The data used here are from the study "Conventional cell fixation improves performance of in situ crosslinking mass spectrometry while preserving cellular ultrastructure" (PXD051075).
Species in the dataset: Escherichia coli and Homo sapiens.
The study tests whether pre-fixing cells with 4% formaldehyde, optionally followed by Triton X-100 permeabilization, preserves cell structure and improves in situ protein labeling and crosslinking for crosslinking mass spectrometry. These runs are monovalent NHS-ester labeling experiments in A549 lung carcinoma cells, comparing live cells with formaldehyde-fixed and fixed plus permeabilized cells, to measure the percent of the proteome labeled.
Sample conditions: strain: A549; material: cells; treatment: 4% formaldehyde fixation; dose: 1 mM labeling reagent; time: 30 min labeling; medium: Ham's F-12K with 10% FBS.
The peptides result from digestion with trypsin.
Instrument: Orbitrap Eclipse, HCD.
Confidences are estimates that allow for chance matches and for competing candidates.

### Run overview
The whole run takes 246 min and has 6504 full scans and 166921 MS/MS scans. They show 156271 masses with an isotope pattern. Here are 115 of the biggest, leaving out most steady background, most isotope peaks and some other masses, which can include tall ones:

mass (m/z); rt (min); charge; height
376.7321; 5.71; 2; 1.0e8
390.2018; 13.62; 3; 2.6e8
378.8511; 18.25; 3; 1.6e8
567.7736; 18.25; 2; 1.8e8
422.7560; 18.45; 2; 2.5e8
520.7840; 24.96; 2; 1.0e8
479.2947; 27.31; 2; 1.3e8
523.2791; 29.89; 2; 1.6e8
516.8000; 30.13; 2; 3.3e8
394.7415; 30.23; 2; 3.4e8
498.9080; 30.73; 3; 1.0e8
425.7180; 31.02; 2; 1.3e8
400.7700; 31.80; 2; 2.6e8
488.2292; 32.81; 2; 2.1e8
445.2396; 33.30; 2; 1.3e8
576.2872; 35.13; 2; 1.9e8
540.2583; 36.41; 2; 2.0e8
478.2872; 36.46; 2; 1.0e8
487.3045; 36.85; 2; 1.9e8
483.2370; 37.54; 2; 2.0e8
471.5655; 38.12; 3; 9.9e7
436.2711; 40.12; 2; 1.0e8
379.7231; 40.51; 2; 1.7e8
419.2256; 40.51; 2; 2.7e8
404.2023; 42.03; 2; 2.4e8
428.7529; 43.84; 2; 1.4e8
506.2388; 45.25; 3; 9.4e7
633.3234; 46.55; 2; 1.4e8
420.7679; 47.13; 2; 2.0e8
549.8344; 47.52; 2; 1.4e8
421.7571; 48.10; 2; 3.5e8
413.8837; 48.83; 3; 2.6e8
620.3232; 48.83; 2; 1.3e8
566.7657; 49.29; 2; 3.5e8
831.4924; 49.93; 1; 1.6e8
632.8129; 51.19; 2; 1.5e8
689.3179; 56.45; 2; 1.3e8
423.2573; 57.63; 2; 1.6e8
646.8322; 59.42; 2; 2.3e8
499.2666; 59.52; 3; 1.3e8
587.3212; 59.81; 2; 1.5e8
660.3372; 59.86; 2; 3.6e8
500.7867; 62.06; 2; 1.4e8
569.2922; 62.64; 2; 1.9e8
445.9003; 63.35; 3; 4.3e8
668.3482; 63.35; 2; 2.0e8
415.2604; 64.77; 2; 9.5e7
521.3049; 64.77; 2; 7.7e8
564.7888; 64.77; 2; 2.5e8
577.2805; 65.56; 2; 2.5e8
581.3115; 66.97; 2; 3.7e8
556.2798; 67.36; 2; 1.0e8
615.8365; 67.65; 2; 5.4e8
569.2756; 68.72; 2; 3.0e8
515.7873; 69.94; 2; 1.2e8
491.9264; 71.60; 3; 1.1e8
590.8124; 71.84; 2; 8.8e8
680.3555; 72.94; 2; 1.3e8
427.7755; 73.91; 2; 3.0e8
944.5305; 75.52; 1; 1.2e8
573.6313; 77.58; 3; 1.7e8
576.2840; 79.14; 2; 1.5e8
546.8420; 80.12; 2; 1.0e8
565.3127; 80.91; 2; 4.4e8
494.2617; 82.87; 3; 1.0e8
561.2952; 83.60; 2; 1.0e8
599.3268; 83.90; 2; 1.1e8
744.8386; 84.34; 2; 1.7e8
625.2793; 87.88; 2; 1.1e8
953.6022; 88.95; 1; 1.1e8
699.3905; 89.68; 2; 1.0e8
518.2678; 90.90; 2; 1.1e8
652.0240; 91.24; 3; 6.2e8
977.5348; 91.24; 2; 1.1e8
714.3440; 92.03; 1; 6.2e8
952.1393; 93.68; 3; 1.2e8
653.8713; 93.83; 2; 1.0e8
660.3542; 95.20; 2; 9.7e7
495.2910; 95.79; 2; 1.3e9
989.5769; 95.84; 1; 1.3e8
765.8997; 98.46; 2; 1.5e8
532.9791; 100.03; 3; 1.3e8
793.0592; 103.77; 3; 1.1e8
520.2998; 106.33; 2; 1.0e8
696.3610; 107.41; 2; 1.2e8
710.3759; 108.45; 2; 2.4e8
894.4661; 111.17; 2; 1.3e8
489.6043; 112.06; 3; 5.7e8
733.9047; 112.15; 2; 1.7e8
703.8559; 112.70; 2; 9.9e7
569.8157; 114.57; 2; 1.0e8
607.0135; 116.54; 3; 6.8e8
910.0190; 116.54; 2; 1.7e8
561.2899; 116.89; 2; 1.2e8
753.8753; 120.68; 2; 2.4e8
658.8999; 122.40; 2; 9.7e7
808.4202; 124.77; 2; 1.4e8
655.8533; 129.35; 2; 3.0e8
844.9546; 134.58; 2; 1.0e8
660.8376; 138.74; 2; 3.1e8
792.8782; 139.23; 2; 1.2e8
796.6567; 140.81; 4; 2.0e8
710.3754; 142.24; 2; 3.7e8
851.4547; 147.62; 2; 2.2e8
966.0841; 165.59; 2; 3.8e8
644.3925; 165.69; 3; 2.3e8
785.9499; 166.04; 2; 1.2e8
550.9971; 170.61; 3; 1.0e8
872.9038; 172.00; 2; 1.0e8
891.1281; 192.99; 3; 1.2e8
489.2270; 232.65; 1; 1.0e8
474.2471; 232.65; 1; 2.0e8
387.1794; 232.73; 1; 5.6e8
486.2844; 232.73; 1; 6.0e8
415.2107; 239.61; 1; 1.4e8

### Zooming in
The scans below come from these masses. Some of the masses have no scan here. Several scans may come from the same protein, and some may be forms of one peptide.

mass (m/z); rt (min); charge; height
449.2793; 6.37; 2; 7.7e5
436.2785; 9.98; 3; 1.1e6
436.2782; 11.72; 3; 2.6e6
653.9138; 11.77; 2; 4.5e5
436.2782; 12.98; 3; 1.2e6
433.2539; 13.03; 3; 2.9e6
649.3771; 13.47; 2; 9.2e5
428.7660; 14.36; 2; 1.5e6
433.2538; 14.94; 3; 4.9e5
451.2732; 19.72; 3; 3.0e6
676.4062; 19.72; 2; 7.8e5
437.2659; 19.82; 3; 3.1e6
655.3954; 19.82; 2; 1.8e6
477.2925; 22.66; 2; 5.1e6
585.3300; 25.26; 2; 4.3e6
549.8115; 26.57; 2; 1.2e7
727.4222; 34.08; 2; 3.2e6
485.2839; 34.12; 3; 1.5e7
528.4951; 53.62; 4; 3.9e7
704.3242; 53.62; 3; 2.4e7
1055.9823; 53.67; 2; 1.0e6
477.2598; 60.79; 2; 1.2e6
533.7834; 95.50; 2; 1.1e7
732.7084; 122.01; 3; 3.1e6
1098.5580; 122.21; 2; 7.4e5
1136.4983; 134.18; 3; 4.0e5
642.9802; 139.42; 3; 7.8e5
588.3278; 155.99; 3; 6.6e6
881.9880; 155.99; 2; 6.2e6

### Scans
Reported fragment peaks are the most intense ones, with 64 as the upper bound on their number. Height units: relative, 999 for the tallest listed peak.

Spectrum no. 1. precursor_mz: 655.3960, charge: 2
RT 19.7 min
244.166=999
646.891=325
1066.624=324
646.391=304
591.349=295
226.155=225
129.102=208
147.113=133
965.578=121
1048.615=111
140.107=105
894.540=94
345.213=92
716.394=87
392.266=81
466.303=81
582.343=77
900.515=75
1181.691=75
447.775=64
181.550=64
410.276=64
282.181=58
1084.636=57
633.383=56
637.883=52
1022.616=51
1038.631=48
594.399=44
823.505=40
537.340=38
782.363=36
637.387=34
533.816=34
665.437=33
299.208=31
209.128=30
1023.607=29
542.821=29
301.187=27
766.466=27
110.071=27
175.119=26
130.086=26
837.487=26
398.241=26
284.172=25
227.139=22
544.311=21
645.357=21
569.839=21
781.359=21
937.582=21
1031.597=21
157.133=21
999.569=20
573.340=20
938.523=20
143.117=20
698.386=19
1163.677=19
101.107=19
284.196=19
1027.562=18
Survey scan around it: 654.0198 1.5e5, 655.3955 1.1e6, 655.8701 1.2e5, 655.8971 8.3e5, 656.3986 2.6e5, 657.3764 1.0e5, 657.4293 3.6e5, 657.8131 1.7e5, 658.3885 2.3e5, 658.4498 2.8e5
Suggested sequence: KPK(prop)K(prop)ATGAATPK
Match confidence: 90%
Source protein: Histone H1.4 (H1-4, P10412)
Fragment ions: 147.113 y1 +K, 244.166 y2 +P, 345.213 y3 +T, 544.311 y6 +GAA, 645.357 y7 +T, 716.394 y8 +A, 900.515 y9 +K(prop), 1084.636 y10 +K(prop), 542.821 y10 2+, 1181.691 y11 +P, 591.349 y11 2+, 226.155 b2 +KP, 410.276 b3 +K(prop), 594.399 b4 +K(prop), 665.437 b5 +A, 823.505 b7 +TG, 894.540 b8 +A, 447.775 b8 2+, 965.578 b9 +A, 1066.624 b10 +T, 533.816 b10 2+, 1163.677 b11 +P, 582.343 b11 2+, 129.102 y1-H2O, 130.086 y1-NH3, 227.139 y2-NH3, 398.241 y4-H2O, 698.386 y8-H2O, 209.128 b2-NH3, 392.266 b3-H2O, 1048.615 b10-H2O, 573.340 b11-H2O 2+, 101.107 a1, 937.582 a9, 1038.631 a10, 646.391 parent-H2O 2+, 282.181 PK(prop) internal, 466.303 PK(prop)K(prop) internal, 537.340 PK(prop)K(prop)A internal, 646.891 parent-H2O 2+ M+1

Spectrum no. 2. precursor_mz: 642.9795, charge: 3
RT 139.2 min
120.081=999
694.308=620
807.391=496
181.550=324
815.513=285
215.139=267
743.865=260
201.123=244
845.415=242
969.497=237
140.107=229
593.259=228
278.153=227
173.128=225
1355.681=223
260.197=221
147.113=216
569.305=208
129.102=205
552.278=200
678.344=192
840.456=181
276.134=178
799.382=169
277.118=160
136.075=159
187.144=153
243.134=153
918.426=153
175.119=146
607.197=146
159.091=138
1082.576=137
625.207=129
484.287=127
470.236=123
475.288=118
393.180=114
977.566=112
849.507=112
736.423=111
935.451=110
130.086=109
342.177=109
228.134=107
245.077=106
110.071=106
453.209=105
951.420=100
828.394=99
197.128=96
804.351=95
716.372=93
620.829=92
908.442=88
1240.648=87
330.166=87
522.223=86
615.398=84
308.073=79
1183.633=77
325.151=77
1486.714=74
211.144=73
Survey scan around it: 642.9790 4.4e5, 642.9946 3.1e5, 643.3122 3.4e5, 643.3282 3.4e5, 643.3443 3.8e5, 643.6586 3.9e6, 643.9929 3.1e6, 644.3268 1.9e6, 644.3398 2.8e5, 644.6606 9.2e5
Suggested sequence: QNVQVFEFQLTAEDMK
Match confidence: 98%
Source protein: Aldo-keto reductase family 1 member C3 (AKR1C3, P42330)
Fragment ions: 147.113 y1 +K, 278.153 y2 +M, 393.180 y3 +D, 522.223 y4 +E, 593.259 y5 +A, 694.308 y6 +T, 807.391 y7 +L, 935.451 y8 +Q, 342.177 b3 +QNV, 470.236 b4 +Q, 569.305 b5 +V, 716.372 b6 +F, 845.415 b7 +E, 129.102 y1-H2O, 130.086 y1-NH3, 918.426 y8-NH3, 325.151 b3-NH3, 453.209 b4-NH3, 552.278 b5-NH3, 828.394 b7-NH3, 187.144 LT-CO internal, 197.128 LT-H2O internal, 215.139 LT internal, 228.134 VQ internal, 245.077 ED internal, 276.134 FQ internal, 277.118 FE internal, 120.081 Imm-F

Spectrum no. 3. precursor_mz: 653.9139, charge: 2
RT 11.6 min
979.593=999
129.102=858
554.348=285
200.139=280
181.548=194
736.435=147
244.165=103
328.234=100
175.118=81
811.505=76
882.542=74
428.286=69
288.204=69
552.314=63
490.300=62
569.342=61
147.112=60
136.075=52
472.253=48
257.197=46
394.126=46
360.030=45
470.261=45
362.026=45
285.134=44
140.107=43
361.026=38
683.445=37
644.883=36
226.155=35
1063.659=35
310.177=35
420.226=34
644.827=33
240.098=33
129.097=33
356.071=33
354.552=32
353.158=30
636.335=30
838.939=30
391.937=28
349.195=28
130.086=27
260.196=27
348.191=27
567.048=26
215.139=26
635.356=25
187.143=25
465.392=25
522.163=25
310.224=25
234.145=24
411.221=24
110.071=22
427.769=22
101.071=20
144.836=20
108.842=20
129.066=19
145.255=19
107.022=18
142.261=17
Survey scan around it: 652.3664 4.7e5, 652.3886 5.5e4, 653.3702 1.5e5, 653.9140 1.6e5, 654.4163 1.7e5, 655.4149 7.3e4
Suggested sequence: AKKPAGAAK(prop)K(prop)PK
Match confidence: 85%
Source protein: Histone H1.4 (H1-4, P10412)
Fragment ions: 147.112 y1 +K, 244.165 y2 +P, 428.286 y3 +K(prop), 683.445 y5 +AK(prop), 811.505 y7 +GA, 882.542 y8 +A, 979.593 y9 +P, 490.300 y9 2+, 554.348 y10 2+ +K, 200.139 b2 +AK, 328.234 b3 +K, 1063.659 b10, 129.102 y1-H2O, 130.086 y1-NH3, 226.155 y2-H2O, 310.224 b3-H2O, 101.071 AG-CO internal, 129.066 AG internal, 257.197 KK internal, 552.314 PAGAAK(prop) internal

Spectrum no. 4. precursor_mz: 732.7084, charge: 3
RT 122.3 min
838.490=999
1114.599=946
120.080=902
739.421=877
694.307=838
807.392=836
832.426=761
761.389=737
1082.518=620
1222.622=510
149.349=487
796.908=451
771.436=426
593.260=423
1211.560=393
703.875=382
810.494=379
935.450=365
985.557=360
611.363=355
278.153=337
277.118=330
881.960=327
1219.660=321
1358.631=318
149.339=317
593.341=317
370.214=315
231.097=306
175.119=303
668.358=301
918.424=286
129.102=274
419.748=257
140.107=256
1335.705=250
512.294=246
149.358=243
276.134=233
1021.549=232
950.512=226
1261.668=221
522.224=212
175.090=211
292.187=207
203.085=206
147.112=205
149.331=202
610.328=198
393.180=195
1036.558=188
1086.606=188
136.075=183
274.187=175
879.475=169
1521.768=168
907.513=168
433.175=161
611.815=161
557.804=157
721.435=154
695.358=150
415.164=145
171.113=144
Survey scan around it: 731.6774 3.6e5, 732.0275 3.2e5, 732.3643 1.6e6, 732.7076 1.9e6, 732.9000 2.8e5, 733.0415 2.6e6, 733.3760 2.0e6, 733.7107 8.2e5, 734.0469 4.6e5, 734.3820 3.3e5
Against scan 2, the neutral mass is about 269.19 Da heavier. Recurring here: scan 2's y1, y2, y3, y4, y5, y6, y7 and y8. Moved by the same mass: scan 2's b3 to 611.363 (b5 here), b4 to 739.421 (b6 here), b5 to 838.490 (b7 here), b6 to 985.557 (b8 here), b7 to 1114.599 (b9 here).
Suggested sequence: IRQNVQVFEFQLTAEDMK
Match confidence: 99%
Source protein: Aldo-keto reductase family 1 member C3 (AKR1C3, P42330)
Fragment ions: 147.112 y1 +K, 278.153 y2 +M, 393.180 y3 +D, 522.224 y4 +E, 593.260 y5 +A, 694.307 y6 +T, 807.392 y7 +L, 935.450 y8 +Q, 1082.518 y9 +F, 1211.560 y10 +E, 1358.631 y11 +F, 512.294 b4, 611.363 b5 +V, 739.421 b6 +Q, 370.214 b6 2+, 838.490 b7 +V, 419.748 b7 2+, 985.557 b8 +F, 1114.599 b9 +E, 557.804 b9 2+, 1261.668 b10 +F, 129.102 y1-H2O, 918.424 y8-NH3, 810.494 a7, 1086.606 a9, 276.134 FQ internal, 277.118 FE internal, 120.080 Imm-F
Probably mixed in: MATEVAADALGEEWKGYVVR, 3+, precursor 732.36. Ions: 175.119 y1, 203.085 b2, 274.187 y2, 433.175 b4, 593.341 y5, 721.435 y6, 907.513 y7, 1036.558 y8, 1222.622 y10, 1335.705 y11, 1521.768 y13

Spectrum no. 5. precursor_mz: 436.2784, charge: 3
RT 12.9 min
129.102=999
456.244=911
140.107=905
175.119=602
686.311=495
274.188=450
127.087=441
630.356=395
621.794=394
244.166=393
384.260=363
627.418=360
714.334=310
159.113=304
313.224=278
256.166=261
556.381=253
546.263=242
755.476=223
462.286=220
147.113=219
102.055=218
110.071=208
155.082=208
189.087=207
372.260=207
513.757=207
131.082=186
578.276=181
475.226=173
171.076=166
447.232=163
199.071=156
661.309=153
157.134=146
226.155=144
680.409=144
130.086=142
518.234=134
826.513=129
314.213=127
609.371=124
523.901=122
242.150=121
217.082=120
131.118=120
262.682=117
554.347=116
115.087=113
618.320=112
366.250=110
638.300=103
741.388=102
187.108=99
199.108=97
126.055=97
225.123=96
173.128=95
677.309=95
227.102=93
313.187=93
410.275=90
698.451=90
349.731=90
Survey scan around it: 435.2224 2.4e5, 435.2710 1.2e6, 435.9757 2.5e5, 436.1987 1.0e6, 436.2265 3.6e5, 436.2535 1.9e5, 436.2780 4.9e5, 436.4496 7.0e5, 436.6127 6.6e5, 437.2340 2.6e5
Same neutral mass as scan 3, in a different charge state. A modification may sit on another residue here, which would move the fragments between the two sites. Shared peaks include scan 3's y1, y2 and y10 2+.
Suggested sequence: AKK(prop)PAGAAK(prop)KPK
Match confidence: 70%
Not ruled out: AK(prop)KPAGAAK(prop)KPK [10%]
Source protein: Histone H1.4 (H1-4, P10412)
Fragment ions under the best match: 147.113 y1 +K, 244.166 y2 +P, 372.260 y3 +K, 556.381 y4 +K(prop), 627.418 y5 +A, 314.213 y5 2+, 698.451 y6 +A, 349.731 y6 2+, 755.476 y7 +G, 826.513 y8 +A, 462.286 y9 2+ +P, 554.347 y10 2+ +K(prop), 384.260 b3 +AKK(prop), 609.371 b6 +PAG, 680.409 b7 +A, 129.102 y1-H2O, 130.086 y1-NH3, 226.155 y2-H2O, 366.250 b3-H2O, 410.275 KK(prop)P internal

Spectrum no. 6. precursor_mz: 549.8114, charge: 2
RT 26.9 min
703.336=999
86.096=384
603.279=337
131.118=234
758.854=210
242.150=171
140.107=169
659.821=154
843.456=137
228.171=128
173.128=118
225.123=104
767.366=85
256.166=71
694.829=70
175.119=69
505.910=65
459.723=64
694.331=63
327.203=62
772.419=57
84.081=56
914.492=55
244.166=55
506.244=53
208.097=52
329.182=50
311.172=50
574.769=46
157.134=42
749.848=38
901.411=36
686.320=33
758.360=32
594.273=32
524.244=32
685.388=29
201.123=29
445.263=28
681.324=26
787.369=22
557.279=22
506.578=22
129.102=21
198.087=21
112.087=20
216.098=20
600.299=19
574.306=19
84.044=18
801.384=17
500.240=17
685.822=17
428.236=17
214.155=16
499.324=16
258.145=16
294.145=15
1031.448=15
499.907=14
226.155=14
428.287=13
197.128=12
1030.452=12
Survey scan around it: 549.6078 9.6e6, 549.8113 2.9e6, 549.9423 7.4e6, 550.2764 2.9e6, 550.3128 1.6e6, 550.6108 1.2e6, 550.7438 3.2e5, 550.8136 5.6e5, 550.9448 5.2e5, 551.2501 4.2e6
Suggested sequence: K(prop)AASGEAK(prop)PK
Match confidence: 40%
Source protein: Histone H1.4 (H1-4, P10412) (or a close relative), if the peptide is right
Fragment ions: 244.166 y2 +PK, 428.287 y3 +K(prop), 499.324 y4 +A, 685.388 y6 +GE, 772.419 y7 +S, 843.456 y8 +A, 914.492 y9 +A, 256.166 b2 +K(prop)A, 327.203 b3 +A, 600.299 b6 +SGE, 428.236 b8 2+ +AK(prop), 129.102 y1-H2O, 226.155 y2-H2O, 157.134 a1, 228.171 a2, 84.044 Imm-E-H2O, 84.081 Imm-K-NH3

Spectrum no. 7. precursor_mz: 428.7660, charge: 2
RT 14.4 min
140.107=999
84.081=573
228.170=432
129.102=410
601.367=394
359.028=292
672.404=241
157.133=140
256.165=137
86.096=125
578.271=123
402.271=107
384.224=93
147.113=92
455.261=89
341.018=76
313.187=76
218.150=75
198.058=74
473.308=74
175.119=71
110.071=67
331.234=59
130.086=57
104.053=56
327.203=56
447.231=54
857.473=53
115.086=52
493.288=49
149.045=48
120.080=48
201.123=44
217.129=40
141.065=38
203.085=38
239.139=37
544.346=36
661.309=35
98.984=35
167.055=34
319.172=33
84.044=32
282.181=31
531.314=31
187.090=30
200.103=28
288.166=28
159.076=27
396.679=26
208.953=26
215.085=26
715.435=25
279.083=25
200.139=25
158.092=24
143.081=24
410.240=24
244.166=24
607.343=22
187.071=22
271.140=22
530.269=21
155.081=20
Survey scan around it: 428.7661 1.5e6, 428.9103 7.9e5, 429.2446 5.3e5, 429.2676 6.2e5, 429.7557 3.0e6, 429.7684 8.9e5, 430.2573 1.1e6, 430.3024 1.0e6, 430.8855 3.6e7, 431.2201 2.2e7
Suggested sequence: K(prop)AGAAK(prop)AK
Match confidence: 85%
Source protein: Histone H1.4 (H1-4, P10412) (or a close relative)
Fragment ions: 147.113 y1 +K, 218.150 y2 +A, 402.271 y3 +K(prop), 473.308 y4 +A, 544.346 y5 +A, 601.367 y6 +G, 672.404 y7 +A, 256.165 b2 +K(prop)A, 313.187 b3 +G, 384.224 b4 +A, 455.261 b5 +A, 129.102 y1-H2O, 130.086 y1-NH3, 200.139 y2-H2O, 201.123 y2-NH3, 239.139 b2-NH3, 157.133 a1, 228.170 a2, 200.103 AGA internal, 271.140 AGAA internal, 327.203 AAK(prop) internal, 84.081 Imm-K-NH3

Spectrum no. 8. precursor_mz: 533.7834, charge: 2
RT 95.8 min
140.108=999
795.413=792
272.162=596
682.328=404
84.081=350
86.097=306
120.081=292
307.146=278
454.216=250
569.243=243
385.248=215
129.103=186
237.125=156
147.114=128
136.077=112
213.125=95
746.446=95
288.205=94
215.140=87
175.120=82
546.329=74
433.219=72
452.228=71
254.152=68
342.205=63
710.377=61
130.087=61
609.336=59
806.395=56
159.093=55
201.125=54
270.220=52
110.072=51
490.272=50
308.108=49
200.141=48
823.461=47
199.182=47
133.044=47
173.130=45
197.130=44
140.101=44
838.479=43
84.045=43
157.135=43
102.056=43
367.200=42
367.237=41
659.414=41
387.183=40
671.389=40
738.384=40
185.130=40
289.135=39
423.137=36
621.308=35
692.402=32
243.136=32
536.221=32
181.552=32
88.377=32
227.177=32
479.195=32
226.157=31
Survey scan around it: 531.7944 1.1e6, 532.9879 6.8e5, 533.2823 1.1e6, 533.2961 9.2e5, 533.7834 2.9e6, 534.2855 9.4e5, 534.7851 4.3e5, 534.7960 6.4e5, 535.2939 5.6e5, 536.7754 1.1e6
Suggested sequence: SK(prop)LLDFC(cam)K
Match confidence: 90%
Source protein: Aldo-keto reductase family 1 member C3 (AKR1C3, P42330) (or a close relative)
Fragment ions: 147.114 y1 +K, 307.146 y2 +C(cam), 454.216 y3 +F, 569.243 y4 +D, 682.328 y5 +L, 795.413 y6 +L, 490.272 y7 2+ +K(prop), 272.162 b2 +SK(prop), 385.248 b3 +L, 129.103 y1-H2O, 130.087 y1-NH3, 289.135 y2-H2O, 254.152 b2-H2O, 367.237 b3-H2O, 199.182 LL-CO internal, 227.177 LL internal, 308.108 FC(cam) internal, 342.205 LLD internal, 423.137 DFC(cam) internal, 536.221 LDFC(cam) internal, 84.081 Imm-K-NH3, 86.097 Imm-L/I, 120.081 Imm-F, 133.044 Imm-C(cam)

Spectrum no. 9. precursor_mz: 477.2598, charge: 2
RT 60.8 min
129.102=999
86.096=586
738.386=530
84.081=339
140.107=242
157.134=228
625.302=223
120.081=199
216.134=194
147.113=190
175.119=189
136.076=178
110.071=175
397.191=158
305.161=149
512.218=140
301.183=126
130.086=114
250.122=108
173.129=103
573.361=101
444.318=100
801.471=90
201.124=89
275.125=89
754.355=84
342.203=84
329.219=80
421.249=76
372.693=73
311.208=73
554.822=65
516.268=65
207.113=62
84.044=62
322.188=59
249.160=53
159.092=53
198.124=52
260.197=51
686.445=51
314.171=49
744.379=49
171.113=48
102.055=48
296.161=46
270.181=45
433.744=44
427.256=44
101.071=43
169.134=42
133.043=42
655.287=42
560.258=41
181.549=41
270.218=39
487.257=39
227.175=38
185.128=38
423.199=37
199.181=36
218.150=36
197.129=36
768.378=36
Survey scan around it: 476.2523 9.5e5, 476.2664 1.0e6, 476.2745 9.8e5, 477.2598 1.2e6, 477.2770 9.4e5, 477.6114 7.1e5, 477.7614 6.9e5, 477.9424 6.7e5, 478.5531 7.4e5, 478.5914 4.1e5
Suggested sequence: SKLLDFCK
Match confidence: 99%
Source protein: Aldo-keto reductase family 1 member C3 (AKR1C3, P42330) (or a close relative)
Fragment ions: 147.113 y1 +K, 250.122 y2 +C, 397.191 y3 +F, 512.218 y4 +D, 625.302 y5 +L, 738.386 y6 +L, 433.744 y7 2+ +K, 216.134 b2 +SK, 329.219 b3 +L, 129.102 y1-H2O, 130.086 y1-NH3, 198.124 b2-H2O, 311.208 b3-H2O, 342.203 LLD internal, 84.081 Imm-K-NH3, 86.096 Imm-L/I, 120.081 Imm-F

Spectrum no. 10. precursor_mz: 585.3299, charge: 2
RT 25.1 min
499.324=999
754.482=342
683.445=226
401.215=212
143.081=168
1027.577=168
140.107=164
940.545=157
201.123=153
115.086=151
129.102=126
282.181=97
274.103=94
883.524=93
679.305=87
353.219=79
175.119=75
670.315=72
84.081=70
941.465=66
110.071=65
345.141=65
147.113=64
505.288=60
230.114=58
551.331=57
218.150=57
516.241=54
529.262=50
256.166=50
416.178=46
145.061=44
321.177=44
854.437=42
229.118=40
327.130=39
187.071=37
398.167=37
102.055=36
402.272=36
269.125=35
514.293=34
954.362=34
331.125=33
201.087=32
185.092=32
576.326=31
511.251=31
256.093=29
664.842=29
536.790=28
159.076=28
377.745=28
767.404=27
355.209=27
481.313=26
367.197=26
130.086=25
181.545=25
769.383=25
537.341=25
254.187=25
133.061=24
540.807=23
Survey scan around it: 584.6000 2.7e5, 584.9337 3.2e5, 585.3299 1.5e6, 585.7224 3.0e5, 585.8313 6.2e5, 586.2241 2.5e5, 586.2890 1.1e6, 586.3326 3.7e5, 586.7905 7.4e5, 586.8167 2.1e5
Suggested sequence: AASGEAK(prop)PK(prop)AK
Match confidence: 90%
Source protein: Histone H1.4 (H1-4, P10412) (or a close relative)
Fragment ions: 147.113 y1 +K, 218.150 y2 +A, 402.272 y3 +K(prop), 499.324 y4 +P, 683.445 y5 +K(prop), 754.482 y6 +A, 377.745 y6 2+, 883.524 y7 +E, 940.545 y8 +G, 1027.577 y9 +S, 514.293 y9 2+, 143.081 b2 +AA, 230.114 b3 +S, 416.178 b5 +GE, 129.102 y1-H2O, 130.086 y1-NH3, 201.123 y2-NH3, 481.313 y4-H2O, 505.288 y9-H2O 2+, 540.807 y10-H2O 2+, 269.125 b4-H2O, 398.167 b5-H2O, 115.086 a2, 576.326 parent-H2O 2+, 145.061 SG internal, 159.076 AS internal, 187.071 GE internal, 201.087 EA internal, 254.187 K(prop)P-CO internal, 256.093 SGE-H2O internal, 256.166 AK(prop) internal, 274.103 SGE internal, 282.181 K(prop)P internal, 345.141 ASGE internal, 353.219 AK(prop)P internal, 537.341 AK(prop)PK(prop) internal, 84.081 Imm-K-NH3, 102.055 Imm-E

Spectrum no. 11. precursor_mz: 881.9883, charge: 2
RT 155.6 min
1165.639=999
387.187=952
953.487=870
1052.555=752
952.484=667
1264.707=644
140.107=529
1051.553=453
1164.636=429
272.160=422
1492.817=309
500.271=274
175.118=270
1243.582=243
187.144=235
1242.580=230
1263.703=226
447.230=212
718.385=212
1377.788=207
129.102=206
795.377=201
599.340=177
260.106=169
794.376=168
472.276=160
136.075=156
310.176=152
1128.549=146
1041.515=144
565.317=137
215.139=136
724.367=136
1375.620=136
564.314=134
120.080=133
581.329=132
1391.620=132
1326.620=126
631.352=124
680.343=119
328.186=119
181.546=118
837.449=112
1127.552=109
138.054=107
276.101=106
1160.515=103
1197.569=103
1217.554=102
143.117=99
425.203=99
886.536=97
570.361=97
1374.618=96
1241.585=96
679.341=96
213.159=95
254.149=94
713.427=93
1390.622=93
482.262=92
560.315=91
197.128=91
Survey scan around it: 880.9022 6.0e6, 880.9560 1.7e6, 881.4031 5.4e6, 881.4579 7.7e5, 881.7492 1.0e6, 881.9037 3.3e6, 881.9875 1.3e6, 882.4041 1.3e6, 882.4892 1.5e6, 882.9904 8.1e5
Suggested sequence: SK(prop)DIVLVAYSALGSQR
Match confidence: 90%
Source protein: Aldo-keto reductase family 1 member C3 (AKR1C3, P42330) (or a close relative)
Fragment ions: 175.118 y1 +R, 447.230 y4 +GSQ, 560.315 y5 +L, 631.352 y6 +A, 718.385 y7 +S, 952.484 y9 +AY, 1051.553 y10 +V, 1164.636 y11 +L, 1263.703 y12 +V, 272.160 b2 +SK(prop), 387.187 b3 +D, 500.271 b4 +I, 599.340 b5 +V, 254.149 b2-H2O, 482.262 b4-H2O, 581.329 b5-H2O, 472.276 a4, 328.186 DIV internal, 136.075 Imm-Y

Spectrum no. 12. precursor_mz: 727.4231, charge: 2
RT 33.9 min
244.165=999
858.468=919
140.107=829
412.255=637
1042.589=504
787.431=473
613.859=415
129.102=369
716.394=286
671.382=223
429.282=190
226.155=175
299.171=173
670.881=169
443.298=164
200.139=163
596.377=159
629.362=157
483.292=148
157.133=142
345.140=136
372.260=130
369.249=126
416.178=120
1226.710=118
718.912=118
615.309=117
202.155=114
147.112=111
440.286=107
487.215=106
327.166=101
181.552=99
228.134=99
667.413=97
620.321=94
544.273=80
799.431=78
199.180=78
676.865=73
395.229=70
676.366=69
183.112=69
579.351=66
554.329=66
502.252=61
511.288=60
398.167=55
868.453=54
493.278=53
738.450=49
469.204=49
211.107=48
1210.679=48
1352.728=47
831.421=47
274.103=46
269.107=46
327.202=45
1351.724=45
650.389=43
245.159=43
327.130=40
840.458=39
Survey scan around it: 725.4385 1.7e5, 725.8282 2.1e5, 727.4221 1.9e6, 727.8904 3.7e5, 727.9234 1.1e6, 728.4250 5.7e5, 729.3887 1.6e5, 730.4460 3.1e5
Suggested sequence: LNK(prop)K(prop)AASGEAKPK
Match confidence: 90%
Source protein: Histone H1.4 (H1-4, P10412) (or a close relative)
Fragment ions: 147.112 y1 +K, 244.165 y2 +P, 372.260 y3 +K, 443.298 y4 +A, 629.362 y6 +GE, 716.394 y7 +S, 787.431 y8 +A, 858.468 y9 +A, 1042.589 y10 +K(prop), 1226.710 y11 +K(prop), 613.859 y11 2+, 670.881 y12 2+ +N, 228.134 b2 +LN, 412.255 b3 +K(prop), 596.377 b4 +K(prop), 667.413 b5 +A, 738.450 b6 +A, 1210.679 b11, 129.102 y1-H2O, 226.155 y2-H2O, 554.329 y5-H2O, 840.458 y9-H2O, 211.107 b2-NH3, 395.229 b3-NH3, 579.351 b4-NH3, 650.389 b5-NH3, 200.139 a2, 718.912 parent-NH3 2+, 274.103 SGE internal, 299.171 NK(prop) internal, 327.202 K(prop)AA internal, 345.140 ASGE internal, 369.249 K(prop)K(prop) internal, 440.286 K(prop)K(prop)A internal, 483.292 NK(prop)K(prop) internal, 671.382 y12 2+ M+1

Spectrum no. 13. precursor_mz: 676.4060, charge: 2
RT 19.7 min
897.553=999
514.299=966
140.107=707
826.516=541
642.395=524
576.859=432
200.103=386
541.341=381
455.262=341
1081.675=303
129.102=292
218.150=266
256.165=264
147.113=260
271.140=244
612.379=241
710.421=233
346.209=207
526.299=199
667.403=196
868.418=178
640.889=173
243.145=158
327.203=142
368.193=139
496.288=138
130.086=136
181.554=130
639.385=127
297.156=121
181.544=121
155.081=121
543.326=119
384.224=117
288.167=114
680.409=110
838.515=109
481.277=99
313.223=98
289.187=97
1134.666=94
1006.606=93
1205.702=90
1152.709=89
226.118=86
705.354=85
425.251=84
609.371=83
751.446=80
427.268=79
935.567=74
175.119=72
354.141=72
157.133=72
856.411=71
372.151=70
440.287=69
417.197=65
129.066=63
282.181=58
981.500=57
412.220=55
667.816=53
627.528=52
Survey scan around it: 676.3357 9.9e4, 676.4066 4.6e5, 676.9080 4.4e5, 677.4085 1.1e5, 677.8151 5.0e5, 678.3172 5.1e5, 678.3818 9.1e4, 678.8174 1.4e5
Suggested sequence: AGAAK(prop)AK(prop)KPAGAAK
Match confidence: 90%
Source protein: Histone H1.4 (H1-4, P10412)
Fragment ions: 147.113 y1 +K, 218.150 y2 +A, 289.187 y3 +A, 346.209 y4 +G, 514.299 y6 +PA, 642.395 y7 +K, 826.516 y8 +K(prop), 897.553 y9 +A, 1081.675 y10 +K(prop), 541.341 y10 2+, 1152.709 y11 +A, 576.859 y11 2+, 612.379 y12 2+ +A, 640.889 y13 2+ +G, 129.066 b2 +AG, 200.103 b3 +A, 271.140 b4 +A, 455.262 b5 +K(prop), 526.299 b6 +A, 710.421 b7 +K(prop), 838.515 b8 +K, 935.567 b9 +P, 1006.606 b10 +A, 1134.666 b12 +GA, 1205.702 b13 +A, 129.102 y1-H2O, 130.086 y1-NH3, 243.145 a4, 427.268 a5, 667.403 parent-H2O 2+, 226.118 PAG internal, 256.165 AK(prop) internal, 297.156 PAGA internal, 313.223 K(prop)K internal, 327.203 AAK(prop) internal, 368.193 PAGAA internal, 384.224 GAAK(prop) internal, 440.287 K(prop)AK(prop) internal

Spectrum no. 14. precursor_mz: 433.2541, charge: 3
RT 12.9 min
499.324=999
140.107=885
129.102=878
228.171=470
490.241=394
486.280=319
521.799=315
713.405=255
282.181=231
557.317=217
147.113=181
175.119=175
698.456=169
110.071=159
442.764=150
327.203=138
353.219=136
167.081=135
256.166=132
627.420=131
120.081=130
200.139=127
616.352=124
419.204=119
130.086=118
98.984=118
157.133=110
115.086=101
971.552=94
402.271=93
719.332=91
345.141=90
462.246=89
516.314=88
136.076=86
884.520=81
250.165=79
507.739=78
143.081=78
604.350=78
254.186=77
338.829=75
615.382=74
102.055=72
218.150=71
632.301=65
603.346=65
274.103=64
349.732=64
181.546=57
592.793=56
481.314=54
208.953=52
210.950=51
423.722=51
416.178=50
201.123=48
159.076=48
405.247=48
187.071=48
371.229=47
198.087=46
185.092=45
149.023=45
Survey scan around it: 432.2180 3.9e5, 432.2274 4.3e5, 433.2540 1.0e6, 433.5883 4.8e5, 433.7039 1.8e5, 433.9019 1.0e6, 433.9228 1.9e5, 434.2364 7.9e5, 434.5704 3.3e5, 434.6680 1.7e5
Against scan 10, the neutral mass is about 128.10 Da heavier. The peaks in common include that scan's y1, y2, y3 and y4.
Suggested sequence: K(prop)AASGEAKPK(prop)AK
Match confidence: 85%
Source protein: Histone H1.4 (H1-4, P10412) (or a close relative)
Fragment ions: 147.113 y1 +K, 218.150 y2 +A, 402.271 y3 +K(prop), 499.324 y4 +P, 250.165 y4 2+, 627.420 y5 +K, 698.456 y6 +A, 349.732 y6 2+, 884.520 y8 +GE, 442.764 y8 2+, 971.552 y9 +S, 486.280 y9 2+, 521.799 y10 2+ +A, 557.317 y11 2+ +A, 256.166 b2 +K(prop)A, 327.203 b3 +A, 129.102 y1-H2O, 130.086 y1-NH3, 200.139 y2-H2O, 201.123 y2-NH3, 481.314 y4-H2O, 405.247 y7-H2O 2+, 157.133 a1, 228.171 a2, 115.086 AA-CO internal, 143.081 AA internal, 159.076 AS internal, 187.071 GE internal, 254.186 PK(prop)-CO internal, 274.103 SGE internal, 282.181 PK(prop) internal, 345.141 ASGE internal, 353.219 PK(prop)A internal, 102.055 Imm-E

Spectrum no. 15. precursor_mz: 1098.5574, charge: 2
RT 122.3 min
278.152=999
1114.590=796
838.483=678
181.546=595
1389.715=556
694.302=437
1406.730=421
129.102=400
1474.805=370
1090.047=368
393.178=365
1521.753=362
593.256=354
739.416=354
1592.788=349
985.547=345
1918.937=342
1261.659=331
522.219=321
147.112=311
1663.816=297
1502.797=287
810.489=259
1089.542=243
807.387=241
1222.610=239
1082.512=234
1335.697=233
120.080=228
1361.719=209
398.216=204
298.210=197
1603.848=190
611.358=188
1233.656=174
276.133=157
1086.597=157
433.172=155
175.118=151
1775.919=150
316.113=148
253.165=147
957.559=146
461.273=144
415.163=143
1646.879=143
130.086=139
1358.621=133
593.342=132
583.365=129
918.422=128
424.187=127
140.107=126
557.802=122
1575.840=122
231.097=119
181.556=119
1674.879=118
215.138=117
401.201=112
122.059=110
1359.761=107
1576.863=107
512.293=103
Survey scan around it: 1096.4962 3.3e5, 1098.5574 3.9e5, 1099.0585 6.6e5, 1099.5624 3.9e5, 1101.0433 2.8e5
The same neutral mass as scan 4, in a different charge state and at about the same time. Recurring here: that scan's y2, y3, y4, y5, y6, y7, y9 and y11.
Suggested sequence: IRQNVQVFEFQLTAEDMK
Match confidence: 99%
Source protein: Aldo-keto reductase family 1 member C3 (AKR1C3, P42330)
Fragment ions: 147.112 y1 +K, 278.152 y2 +M, 393.178 y3 +D, 522.219 y4 +E, 593.256 y5 +A, 694.302 y6 +T, 807.387 y7 +L, 1082.512 y9 +FQ, 1358.621 y11 +FE, 512.293 b4, 611.358 b5 +V, 739.416 b6 +Q, 838.483 b7 +V, 985.547 b8 +F, 1114.590 b9 +E, 557.802 b9 2+, 1261.659 b10 +F, 1389.715 b11 +Q, 1502.797 b12 +L, 1603.848 b13 +T, 1674.879 b14 +A, 1918.937 b16 +ED, 129.102 y1-H2O, 130.086 y1-NH3, 918.422 y8-NH3, 253.165 b2-NH3, 593.342 b5-H2O, 583.365 a5, 810.489 a7, 957.559 a8, 1086.597 a9, 1361.719 a11, 1474.805 a12, 1089.542 parent-H2O 2+, 1090.047 parent-NH3 2+, 215.138 LT internal, 276.133 FQ internal, 316.113 AED internal, 424.187 FEF internal, 120.080 Imm-F

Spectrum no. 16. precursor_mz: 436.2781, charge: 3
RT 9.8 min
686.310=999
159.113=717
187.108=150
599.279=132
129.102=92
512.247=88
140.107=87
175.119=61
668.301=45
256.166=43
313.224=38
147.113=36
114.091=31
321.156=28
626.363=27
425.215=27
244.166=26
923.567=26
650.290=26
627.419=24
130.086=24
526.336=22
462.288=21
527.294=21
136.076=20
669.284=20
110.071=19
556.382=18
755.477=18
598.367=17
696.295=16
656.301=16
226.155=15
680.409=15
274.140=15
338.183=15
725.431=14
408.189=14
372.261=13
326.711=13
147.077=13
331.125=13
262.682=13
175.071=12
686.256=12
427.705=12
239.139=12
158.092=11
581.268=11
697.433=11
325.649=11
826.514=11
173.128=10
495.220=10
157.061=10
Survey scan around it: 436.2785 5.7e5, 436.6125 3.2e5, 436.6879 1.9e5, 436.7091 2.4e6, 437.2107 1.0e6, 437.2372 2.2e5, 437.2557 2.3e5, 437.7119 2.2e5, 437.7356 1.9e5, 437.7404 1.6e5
Suggested sequence: AK(prop)KPAGAAK(prop)KPK
Match confidence: 35%
Source protein: Histone H1.4 (H1-4, P10412), if the peptide is right
Fragment ions: 147.113 y1 +K, 244.166 y2 +P, 372.261 y3 +K, 556.382 y4 +K(prop), 627.419 y5 +A, 755.477 y7 +GA, 826.514 y8 +A, 923.567 y9 +P, 462.288 y9 2+, 526.336 y10 2+ +K, 256.166 b2 +AK(prop), 680.409 b7, 129.102 y1-H2O, 130.086 y1-NH3, 226.155 y2-H2O, 239.139 b2-NH3

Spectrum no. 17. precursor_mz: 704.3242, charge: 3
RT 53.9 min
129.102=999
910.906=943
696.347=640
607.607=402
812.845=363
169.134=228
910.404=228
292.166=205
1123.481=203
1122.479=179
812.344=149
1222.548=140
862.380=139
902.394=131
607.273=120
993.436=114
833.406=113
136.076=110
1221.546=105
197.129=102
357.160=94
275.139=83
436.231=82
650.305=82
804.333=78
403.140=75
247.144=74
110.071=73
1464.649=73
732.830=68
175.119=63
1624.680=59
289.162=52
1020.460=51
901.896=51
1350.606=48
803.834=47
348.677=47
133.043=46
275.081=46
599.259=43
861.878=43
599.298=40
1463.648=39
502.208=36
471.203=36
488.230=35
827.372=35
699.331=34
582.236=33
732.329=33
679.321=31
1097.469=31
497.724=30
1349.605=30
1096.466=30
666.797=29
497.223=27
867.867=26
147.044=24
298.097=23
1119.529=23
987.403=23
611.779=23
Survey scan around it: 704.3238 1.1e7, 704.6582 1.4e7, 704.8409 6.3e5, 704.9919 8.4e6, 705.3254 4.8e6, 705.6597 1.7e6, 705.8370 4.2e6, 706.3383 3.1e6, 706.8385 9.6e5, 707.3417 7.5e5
Suggested sequence: YKPVC(cam)NQVEC(cam)HPYFNR
Match confidence: 99%
Source protein: Aldo-keto reductase family 1 member C3 (AKR1C3, P42330)
Fragment ions: 175.119 y1 +R, 289.162 y2 +N, 436.231 y3 +F, 599.298 y4 +Y, 696.347 y5 +P, 348.677 y5 2+, 833.406 y6 +H, 993.436 y7 +C(cam), 497.223 y7 2+, 1122.479 y8 +E, 1221.546 y9 +V, 1349.605 y10 +Q, 1463.648 y11 +N, 732.329 y11 2+, 812.344 y12 2+ +C(cam), 861.878 y13 2+ +V, 910.404 y14 2+ +P, 607.273 y14 3+, 292.166 b2 +YK, 679.321 y5-NH3, 666.797 y10-NH3 2+, 803.834 y12-NH3 2+, 901.896 y14-NH3 2+, 275.139 b2-NH3, 357.160 PVC(cam) internal, 403.140 C(cam)NQ internal, 471.203 PVC(cam)N internal, 502.208 VC(cam)NQ internal, 599.259 PVC(cam)NQ internal, 110.071 Imm-H, 133.043 Imm-C(cam), 136.076 Imm-Y, 497.724 y7 2+ M+1, 804.333 y12-NH3 2+ M+1, 1123.481 y8 M+1, 1222.548 y9 M+1, 1350.606 y10 M+1

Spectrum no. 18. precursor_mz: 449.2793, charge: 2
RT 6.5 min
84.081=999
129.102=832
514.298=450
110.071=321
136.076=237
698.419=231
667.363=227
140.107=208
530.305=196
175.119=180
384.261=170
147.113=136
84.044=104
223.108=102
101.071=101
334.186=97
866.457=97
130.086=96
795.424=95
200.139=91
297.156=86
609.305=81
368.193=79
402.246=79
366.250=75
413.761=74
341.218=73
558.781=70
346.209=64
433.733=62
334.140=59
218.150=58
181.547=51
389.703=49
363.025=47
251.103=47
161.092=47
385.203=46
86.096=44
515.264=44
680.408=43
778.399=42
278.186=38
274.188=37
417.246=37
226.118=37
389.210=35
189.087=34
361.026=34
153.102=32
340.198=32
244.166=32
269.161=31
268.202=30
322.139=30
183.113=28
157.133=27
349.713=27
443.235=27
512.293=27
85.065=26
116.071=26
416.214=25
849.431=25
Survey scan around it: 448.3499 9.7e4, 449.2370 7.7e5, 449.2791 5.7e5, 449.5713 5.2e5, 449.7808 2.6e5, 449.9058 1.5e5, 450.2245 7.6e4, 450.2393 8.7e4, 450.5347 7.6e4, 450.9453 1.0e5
Relative to scan 3, the neutral mass is about 409.27 Da lighter. Shared peaks include that scan's b2 and y1. Moved by the same mass, divided by the ion's charge: scan 3's y10 2+ to 349.713 (y7 2+ here).
Suggested sequence: AKK(prop)PAGAAK
Match confidence: 90%
Source protein: Histone H1.4 (H1-4, P10412)
Fragment ions: 147.113 y1 +K, 218.150 y2 +A, 346.209 y4 +GA, 417.246 y5 +A, 514.298 y6 +P, 698.419 y7 +K(prop), 349.713 y7 2+, 413.761 y8 2+ +K, 200.139 b2 +AK, 384.261 b3 +K(prop), 680.408 b7, 129.102 y1-H2O, 130.086 y1-NH3, 183.113 b2-NH3, 366.250 b3-H2O, 226.118 PAG internal, 297.156 PAGA internal, 368.193 PAGAA internal, 84.081 Imm-K-NH3

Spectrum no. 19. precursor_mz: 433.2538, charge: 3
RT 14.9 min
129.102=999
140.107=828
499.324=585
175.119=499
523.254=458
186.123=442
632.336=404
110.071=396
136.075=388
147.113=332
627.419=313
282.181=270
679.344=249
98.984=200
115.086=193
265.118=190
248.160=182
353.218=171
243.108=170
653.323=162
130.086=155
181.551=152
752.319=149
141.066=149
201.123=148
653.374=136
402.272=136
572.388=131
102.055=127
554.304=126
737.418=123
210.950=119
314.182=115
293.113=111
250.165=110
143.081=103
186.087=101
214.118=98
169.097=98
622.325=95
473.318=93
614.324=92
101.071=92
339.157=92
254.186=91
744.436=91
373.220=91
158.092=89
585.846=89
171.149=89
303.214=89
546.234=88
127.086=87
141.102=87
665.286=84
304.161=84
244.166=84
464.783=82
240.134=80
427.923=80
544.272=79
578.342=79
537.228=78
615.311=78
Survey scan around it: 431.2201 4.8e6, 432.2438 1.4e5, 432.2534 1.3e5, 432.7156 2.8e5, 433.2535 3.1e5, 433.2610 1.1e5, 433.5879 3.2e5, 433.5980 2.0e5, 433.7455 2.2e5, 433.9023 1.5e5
Suggested sequence: KAASGEAK(prop)PK(prop)AK
Match confidence: 35%
Source protein: Histone H1.4 (H1-4, P10412) (or a close relative), if the peptide is right
Fragment ions: 147.113 y1 +K, 402.272 y3 +K(prop)A, 499.324 y4 +P, 250.165 y4 2+, 544.272 b6, 615.311 b7 +A, 129.102 y1-H2O, 130.086 y1-NH3, 201.123 y2-NH3, 127.086 b3-H2O 2+, 102.055 Imm-E

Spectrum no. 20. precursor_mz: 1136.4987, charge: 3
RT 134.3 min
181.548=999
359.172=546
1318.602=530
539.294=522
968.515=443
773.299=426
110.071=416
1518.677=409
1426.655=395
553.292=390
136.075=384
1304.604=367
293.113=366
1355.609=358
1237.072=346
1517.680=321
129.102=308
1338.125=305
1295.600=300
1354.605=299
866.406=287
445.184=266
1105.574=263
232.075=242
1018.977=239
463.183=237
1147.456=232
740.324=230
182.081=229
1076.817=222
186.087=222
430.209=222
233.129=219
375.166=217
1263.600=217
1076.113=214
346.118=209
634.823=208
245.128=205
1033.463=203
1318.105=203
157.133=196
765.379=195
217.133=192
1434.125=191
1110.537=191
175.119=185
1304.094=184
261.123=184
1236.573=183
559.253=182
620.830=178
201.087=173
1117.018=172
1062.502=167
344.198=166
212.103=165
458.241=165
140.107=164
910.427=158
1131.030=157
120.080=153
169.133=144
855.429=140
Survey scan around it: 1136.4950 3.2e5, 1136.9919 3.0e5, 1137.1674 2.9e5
Suggested sequence: AIDGLDRNLHYFNSDSFASHPNYPYSDEY
Match confidence: 90%
Source protein: Aldo-keto reductase family 1 member C3 (AKR1C3, P42330)
Fragment ions: 182.081 y1 +Y, 773.299 y6, 1147.456 y9 +PNY, 855.429 b8, 968.515 b9 +L, 1105.574 b10 +H, 553.292 b10 2+, 634.823 b11 2+ +Y, 765.379 b13 2+ +FN, 866.406 b15 2+ +SD, 1018.977 b18 2+ +SFA, 1062.502 b19 2+ +S, 1131.030 b20 2+ +H, 1236.573 b22 2+ +PN, 1318.105 b23 2+ +Y, 293.113 y2-H2O, 157.133 a2, 375.166 PNY internal, 463.183 PYSD internal, 110.071 Imm-H, 120.080 Imm-F, 136.075 Imm-Y, 1237.072 b22 2+ M+1, 1318.602 b23 2+ M+1

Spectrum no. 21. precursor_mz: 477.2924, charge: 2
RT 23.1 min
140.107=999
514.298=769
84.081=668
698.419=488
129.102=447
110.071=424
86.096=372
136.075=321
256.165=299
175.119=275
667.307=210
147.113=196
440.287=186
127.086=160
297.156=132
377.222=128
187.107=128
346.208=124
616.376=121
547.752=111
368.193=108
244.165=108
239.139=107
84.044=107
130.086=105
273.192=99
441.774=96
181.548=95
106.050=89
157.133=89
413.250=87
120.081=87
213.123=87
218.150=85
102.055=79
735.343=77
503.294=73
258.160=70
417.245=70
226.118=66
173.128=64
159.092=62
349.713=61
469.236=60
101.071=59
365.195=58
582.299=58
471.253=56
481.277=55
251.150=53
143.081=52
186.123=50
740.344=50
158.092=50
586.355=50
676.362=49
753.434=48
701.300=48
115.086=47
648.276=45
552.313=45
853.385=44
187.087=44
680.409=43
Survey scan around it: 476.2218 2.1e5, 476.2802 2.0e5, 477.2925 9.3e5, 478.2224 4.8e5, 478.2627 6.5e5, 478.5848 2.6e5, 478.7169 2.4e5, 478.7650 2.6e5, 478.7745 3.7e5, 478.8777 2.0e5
Compared with scan 18, this peptide measures about 56.03 Da heavier. The peaks in common include scan 18's y1, y2, y4, y5, y6, y7 and y7 2+. Moved by the same mass, divided by the ion's charge: scan 18's b2 to 256.165, b3 to 440.287, y8 2+ to 441.774.
Suggested sequence: AK(prop)K(prop)PAGAAK
Match confidence: 90%
Source protein: Histone H1.4 (H1-4, P10412)
Fragment ions: 147.113 y1 +K, 218.150 y2 +A, 346.208 y4 +GA, 417.245 y5 +A, 514.298 y6 +P, 698.419 y7 +K(prop), 349.713 y7 2+, 441.774 y8 2+ +K(prop), 256.165 b2 +AK(prop), 440.287 b3 +K(prop), 129.102 y1-H2O, 130.086 y1-NH3, 239.139 b2-NH3, 226.118 PAG internal, 297.156 PAGA internal, 368.193 PAGAA internal, 84.081 Imm-K-NH3

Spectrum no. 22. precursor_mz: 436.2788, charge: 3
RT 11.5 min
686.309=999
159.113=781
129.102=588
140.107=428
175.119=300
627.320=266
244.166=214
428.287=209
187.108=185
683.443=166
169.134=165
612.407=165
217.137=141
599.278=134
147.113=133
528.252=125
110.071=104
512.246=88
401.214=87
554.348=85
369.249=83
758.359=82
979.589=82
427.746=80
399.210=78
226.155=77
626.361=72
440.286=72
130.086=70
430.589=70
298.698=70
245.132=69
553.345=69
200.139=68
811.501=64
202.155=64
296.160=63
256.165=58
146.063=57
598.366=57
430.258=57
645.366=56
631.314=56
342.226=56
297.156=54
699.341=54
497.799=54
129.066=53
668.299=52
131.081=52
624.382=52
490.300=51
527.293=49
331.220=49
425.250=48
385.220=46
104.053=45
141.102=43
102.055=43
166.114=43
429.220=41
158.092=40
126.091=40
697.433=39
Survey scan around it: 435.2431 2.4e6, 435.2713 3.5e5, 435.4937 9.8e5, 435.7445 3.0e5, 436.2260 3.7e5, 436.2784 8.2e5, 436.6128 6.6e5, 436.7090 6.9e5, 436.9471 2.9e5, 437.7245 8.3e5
The same neutral mass as scan 3, in a different charge state and at about the same time. Recurring here: scan 3's y1, y2, y3, y5, y7, y9, y9 2+ and y10 2+.
Suggested sequence: AKKPAGAAK(prop)K(prop)PK
Match confidence: 90%
Source protein: Histone H1.4 (H1-4, P10412)
Fragment ions: 147.113 y1 +K, 244.166 y2 +P, 428.287 y3 +K(prop), 612.407 y4 +K(prop), 683.443 y5 +A, 342.226 y5 2+, 811.501 y7 +GA, 979.589 y9 +PA, 490.300 y9 2+, 554.348 y10 2+ +K, 200.139 b2 +AK, 553.345 b6, 624.382 b7 +A, 129.102 y1-H2O, 130.086 y1-NH3, 226.155 y2-H2O

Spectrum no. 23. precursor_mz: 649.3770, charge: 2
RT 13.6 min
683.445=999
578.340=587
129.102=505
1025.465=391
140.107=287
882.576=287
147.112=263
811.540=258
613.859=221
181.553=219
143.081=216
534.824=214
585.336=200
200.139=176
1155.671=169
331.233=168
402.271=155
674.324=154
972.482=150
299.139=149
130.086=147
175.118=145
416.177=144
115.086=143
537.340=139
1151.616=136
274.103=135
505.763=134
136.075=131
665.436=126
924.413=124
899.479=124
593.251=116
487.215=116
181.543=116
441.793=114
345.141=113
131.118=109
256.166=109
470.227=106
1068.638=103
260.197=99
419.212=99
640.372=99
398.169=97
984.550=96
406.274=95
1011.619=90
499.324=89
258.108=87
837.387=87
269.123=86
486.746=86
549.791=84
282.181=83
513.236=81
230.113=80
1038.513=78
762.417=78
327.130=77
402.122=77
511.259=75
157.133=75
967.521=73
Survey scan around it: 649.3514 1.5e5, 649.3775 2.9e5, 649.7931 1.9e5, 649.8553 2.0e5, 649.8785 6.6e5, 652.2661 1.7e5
Compared with scan 10, the neutral mass is about 128.09 Da heavier. The peaks in common include scan 10's b2, b3, b5 and y1. Shifted by that mass, divided by the ion's charge: that scan's y5 to 811.540 (y6 here), y6 to 882.576 (y7 here), y6 2+ to 441.793 (y7 2+ here), y7 to 1011.619 (y8 here), y8 to 1068.638 (y9 here).
Suggested sequence: AASGEAKPK(prop)AK(prop)K
Match confidence: 90%
Source protein: Histone H1.4 (H1-4, P10412) (or a close relative)
Fragment ions: 147.112 y1 +K, 331.233 y2 +K(prop), 402.271 y3 +A, 683.445 y5 +PK(prop), 811.540 y6 +K, 406.274 y6 2+, 882.576 y7 +A, 441.793 y7 2+, 1011.619 y8 +E, 1068.638 y9 +G, 534.824 y9 2+, 1155.671 y10 +S, 578.340 y10 2+, 613.859 y11 2+ +A, 143.081 b2 +AA, 230.113 b3 +S, 416.177 b5 +GE, 487.215 b6 +A, 967.521 b10, 129.102 y1-H2O, 130.086 y1-NH3, 269.123 b4-H2O, 398.169 b5-H2O, 115.086 a2, 640.372 parent-H2O 2+, 200.139 AK internal, 256.166 K(prop)A internal, 258.108 GEA internal, 274.103 SGE internal, 282.181 PK(prop) internal, 345.141 ASGE internal, 537.340 PK(prop)AK(prop) internal

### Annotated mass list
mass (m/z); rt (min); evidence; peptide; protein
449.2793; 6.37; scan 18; AKK(prop)PAGAAK; H1-4
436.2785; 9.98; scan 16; AK(prop)KPAGAAK(prop)KPK (only a guess); H1-4, if the peptide is right
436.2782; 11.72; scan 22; AKKPAGAAK(prop)K(prop)PK; H1-4
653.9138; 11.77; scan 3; AKKPAGAAK(prop)K(prop)PK; H1-4
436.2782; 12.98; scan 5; AKK(prop)PAGAAK(prop)KPK (site uncertain); H1-4
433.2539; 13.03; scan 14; K(prop)AASGEAKPK(prop)AK; H1-4 (or a close relative)
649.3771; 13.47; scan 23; AASGEAKPK(prop)AK(prop)K; H1-4 (or a close relative)
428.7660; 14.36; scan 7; K(prop)AGAAK(prop)AK; H1-4 (or a close relative)
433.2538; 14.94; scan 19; KAASGEAK(prop)PK(prop)AK (only a guess); H1-4 (or a close relative), if the peptide is right
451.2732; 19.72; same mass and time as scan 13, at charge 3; AGAAK(prop)AK(prop)KPAGAAK; H1-4
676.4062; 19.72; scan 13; AGAAK(prop)AK(prop)KPAGAAK; H1-4
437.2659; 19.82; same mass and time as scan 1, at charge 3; KPK(prop)K(prop)ATGAATPK; H1-4
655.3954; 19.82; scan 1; KPK(prop)K(prop)ATGAATPK; H1-4
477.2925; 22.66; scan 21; AK(prop)K(prop)PAGAAK; H1-4
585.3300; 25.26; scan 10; AASGEAK(prop)PK(prop)AK; H1-4 (or a close relative)
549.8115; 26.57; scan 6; K(prop)AASGEAK(prop)PK (only a guess); H1-4 (or a close relative), if the peptide is right
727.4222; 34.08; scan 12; LNK(prop)K(prop)AASGEAKPK; H1-4 (or a close relative)
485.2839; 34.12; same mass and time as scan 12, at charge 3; LNK(prop)K(prop)AASGEAKPK; H1-4 (or a close relative)
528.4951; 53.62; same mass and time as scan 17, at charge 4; YKPVC(cam)NQVEC(cam)HPYFNR; AKR1C3
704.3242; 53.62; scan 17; YKPVC(cam)NQVEC(cam)HPYFNR; AKR1C3
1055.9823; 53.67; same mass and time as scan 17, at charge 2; YKPVC(cam)NQVEC(cam)HPYFNR; AKR1C3
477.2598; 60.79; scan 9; SKLLDFCK; AKR1C3 (or a close relative)
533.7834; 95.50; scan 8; SK(prop)LLDFC(cam)K; AKR1C3 (or a close relative)
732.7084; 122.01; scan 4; IRQNVQVFEFQLTAEDMK; AKR1C3
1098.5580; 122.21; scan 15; IRQNVQVFEFQLTAEDMK; AKR1C3
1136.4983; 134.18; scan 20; AIDGLDRNLHYFNSDSFASHPNYPYSDEY; AKR1C3
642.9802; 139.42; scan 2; QNVQVFEFQLTAEDMK; AKR1C3
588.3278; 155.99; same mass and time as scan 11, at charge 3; SK(prop)DIVLVAYSALGSQR; AKR1C3 (or a close relative)
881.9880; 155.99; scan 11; SK(prop)DIVLVAYSALGSQR; AKR1C3 (or a close relative)

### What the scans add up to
- Scans 1, 3, 5, 7, 10, 12, 13, 14, 18, 21, 22 and 23: 9 peptides of Histone H1.4 (H1-4, P10412). These scans cover residues 107-148 of its 219 residues. 5 of the peptides could also come from a close relative. Scans 6, 16 and 19 may belong here too.
- Scans 2, 4, 8, 9, 11, 15, 17 and 20: 6 peptides of Aldo-keto reductase family 1 member C3 (AKR1C3, P42330). These scans cover residues 184-223 and 277-323 of its 323 residues. 2 of the peptides could also come from a close relative.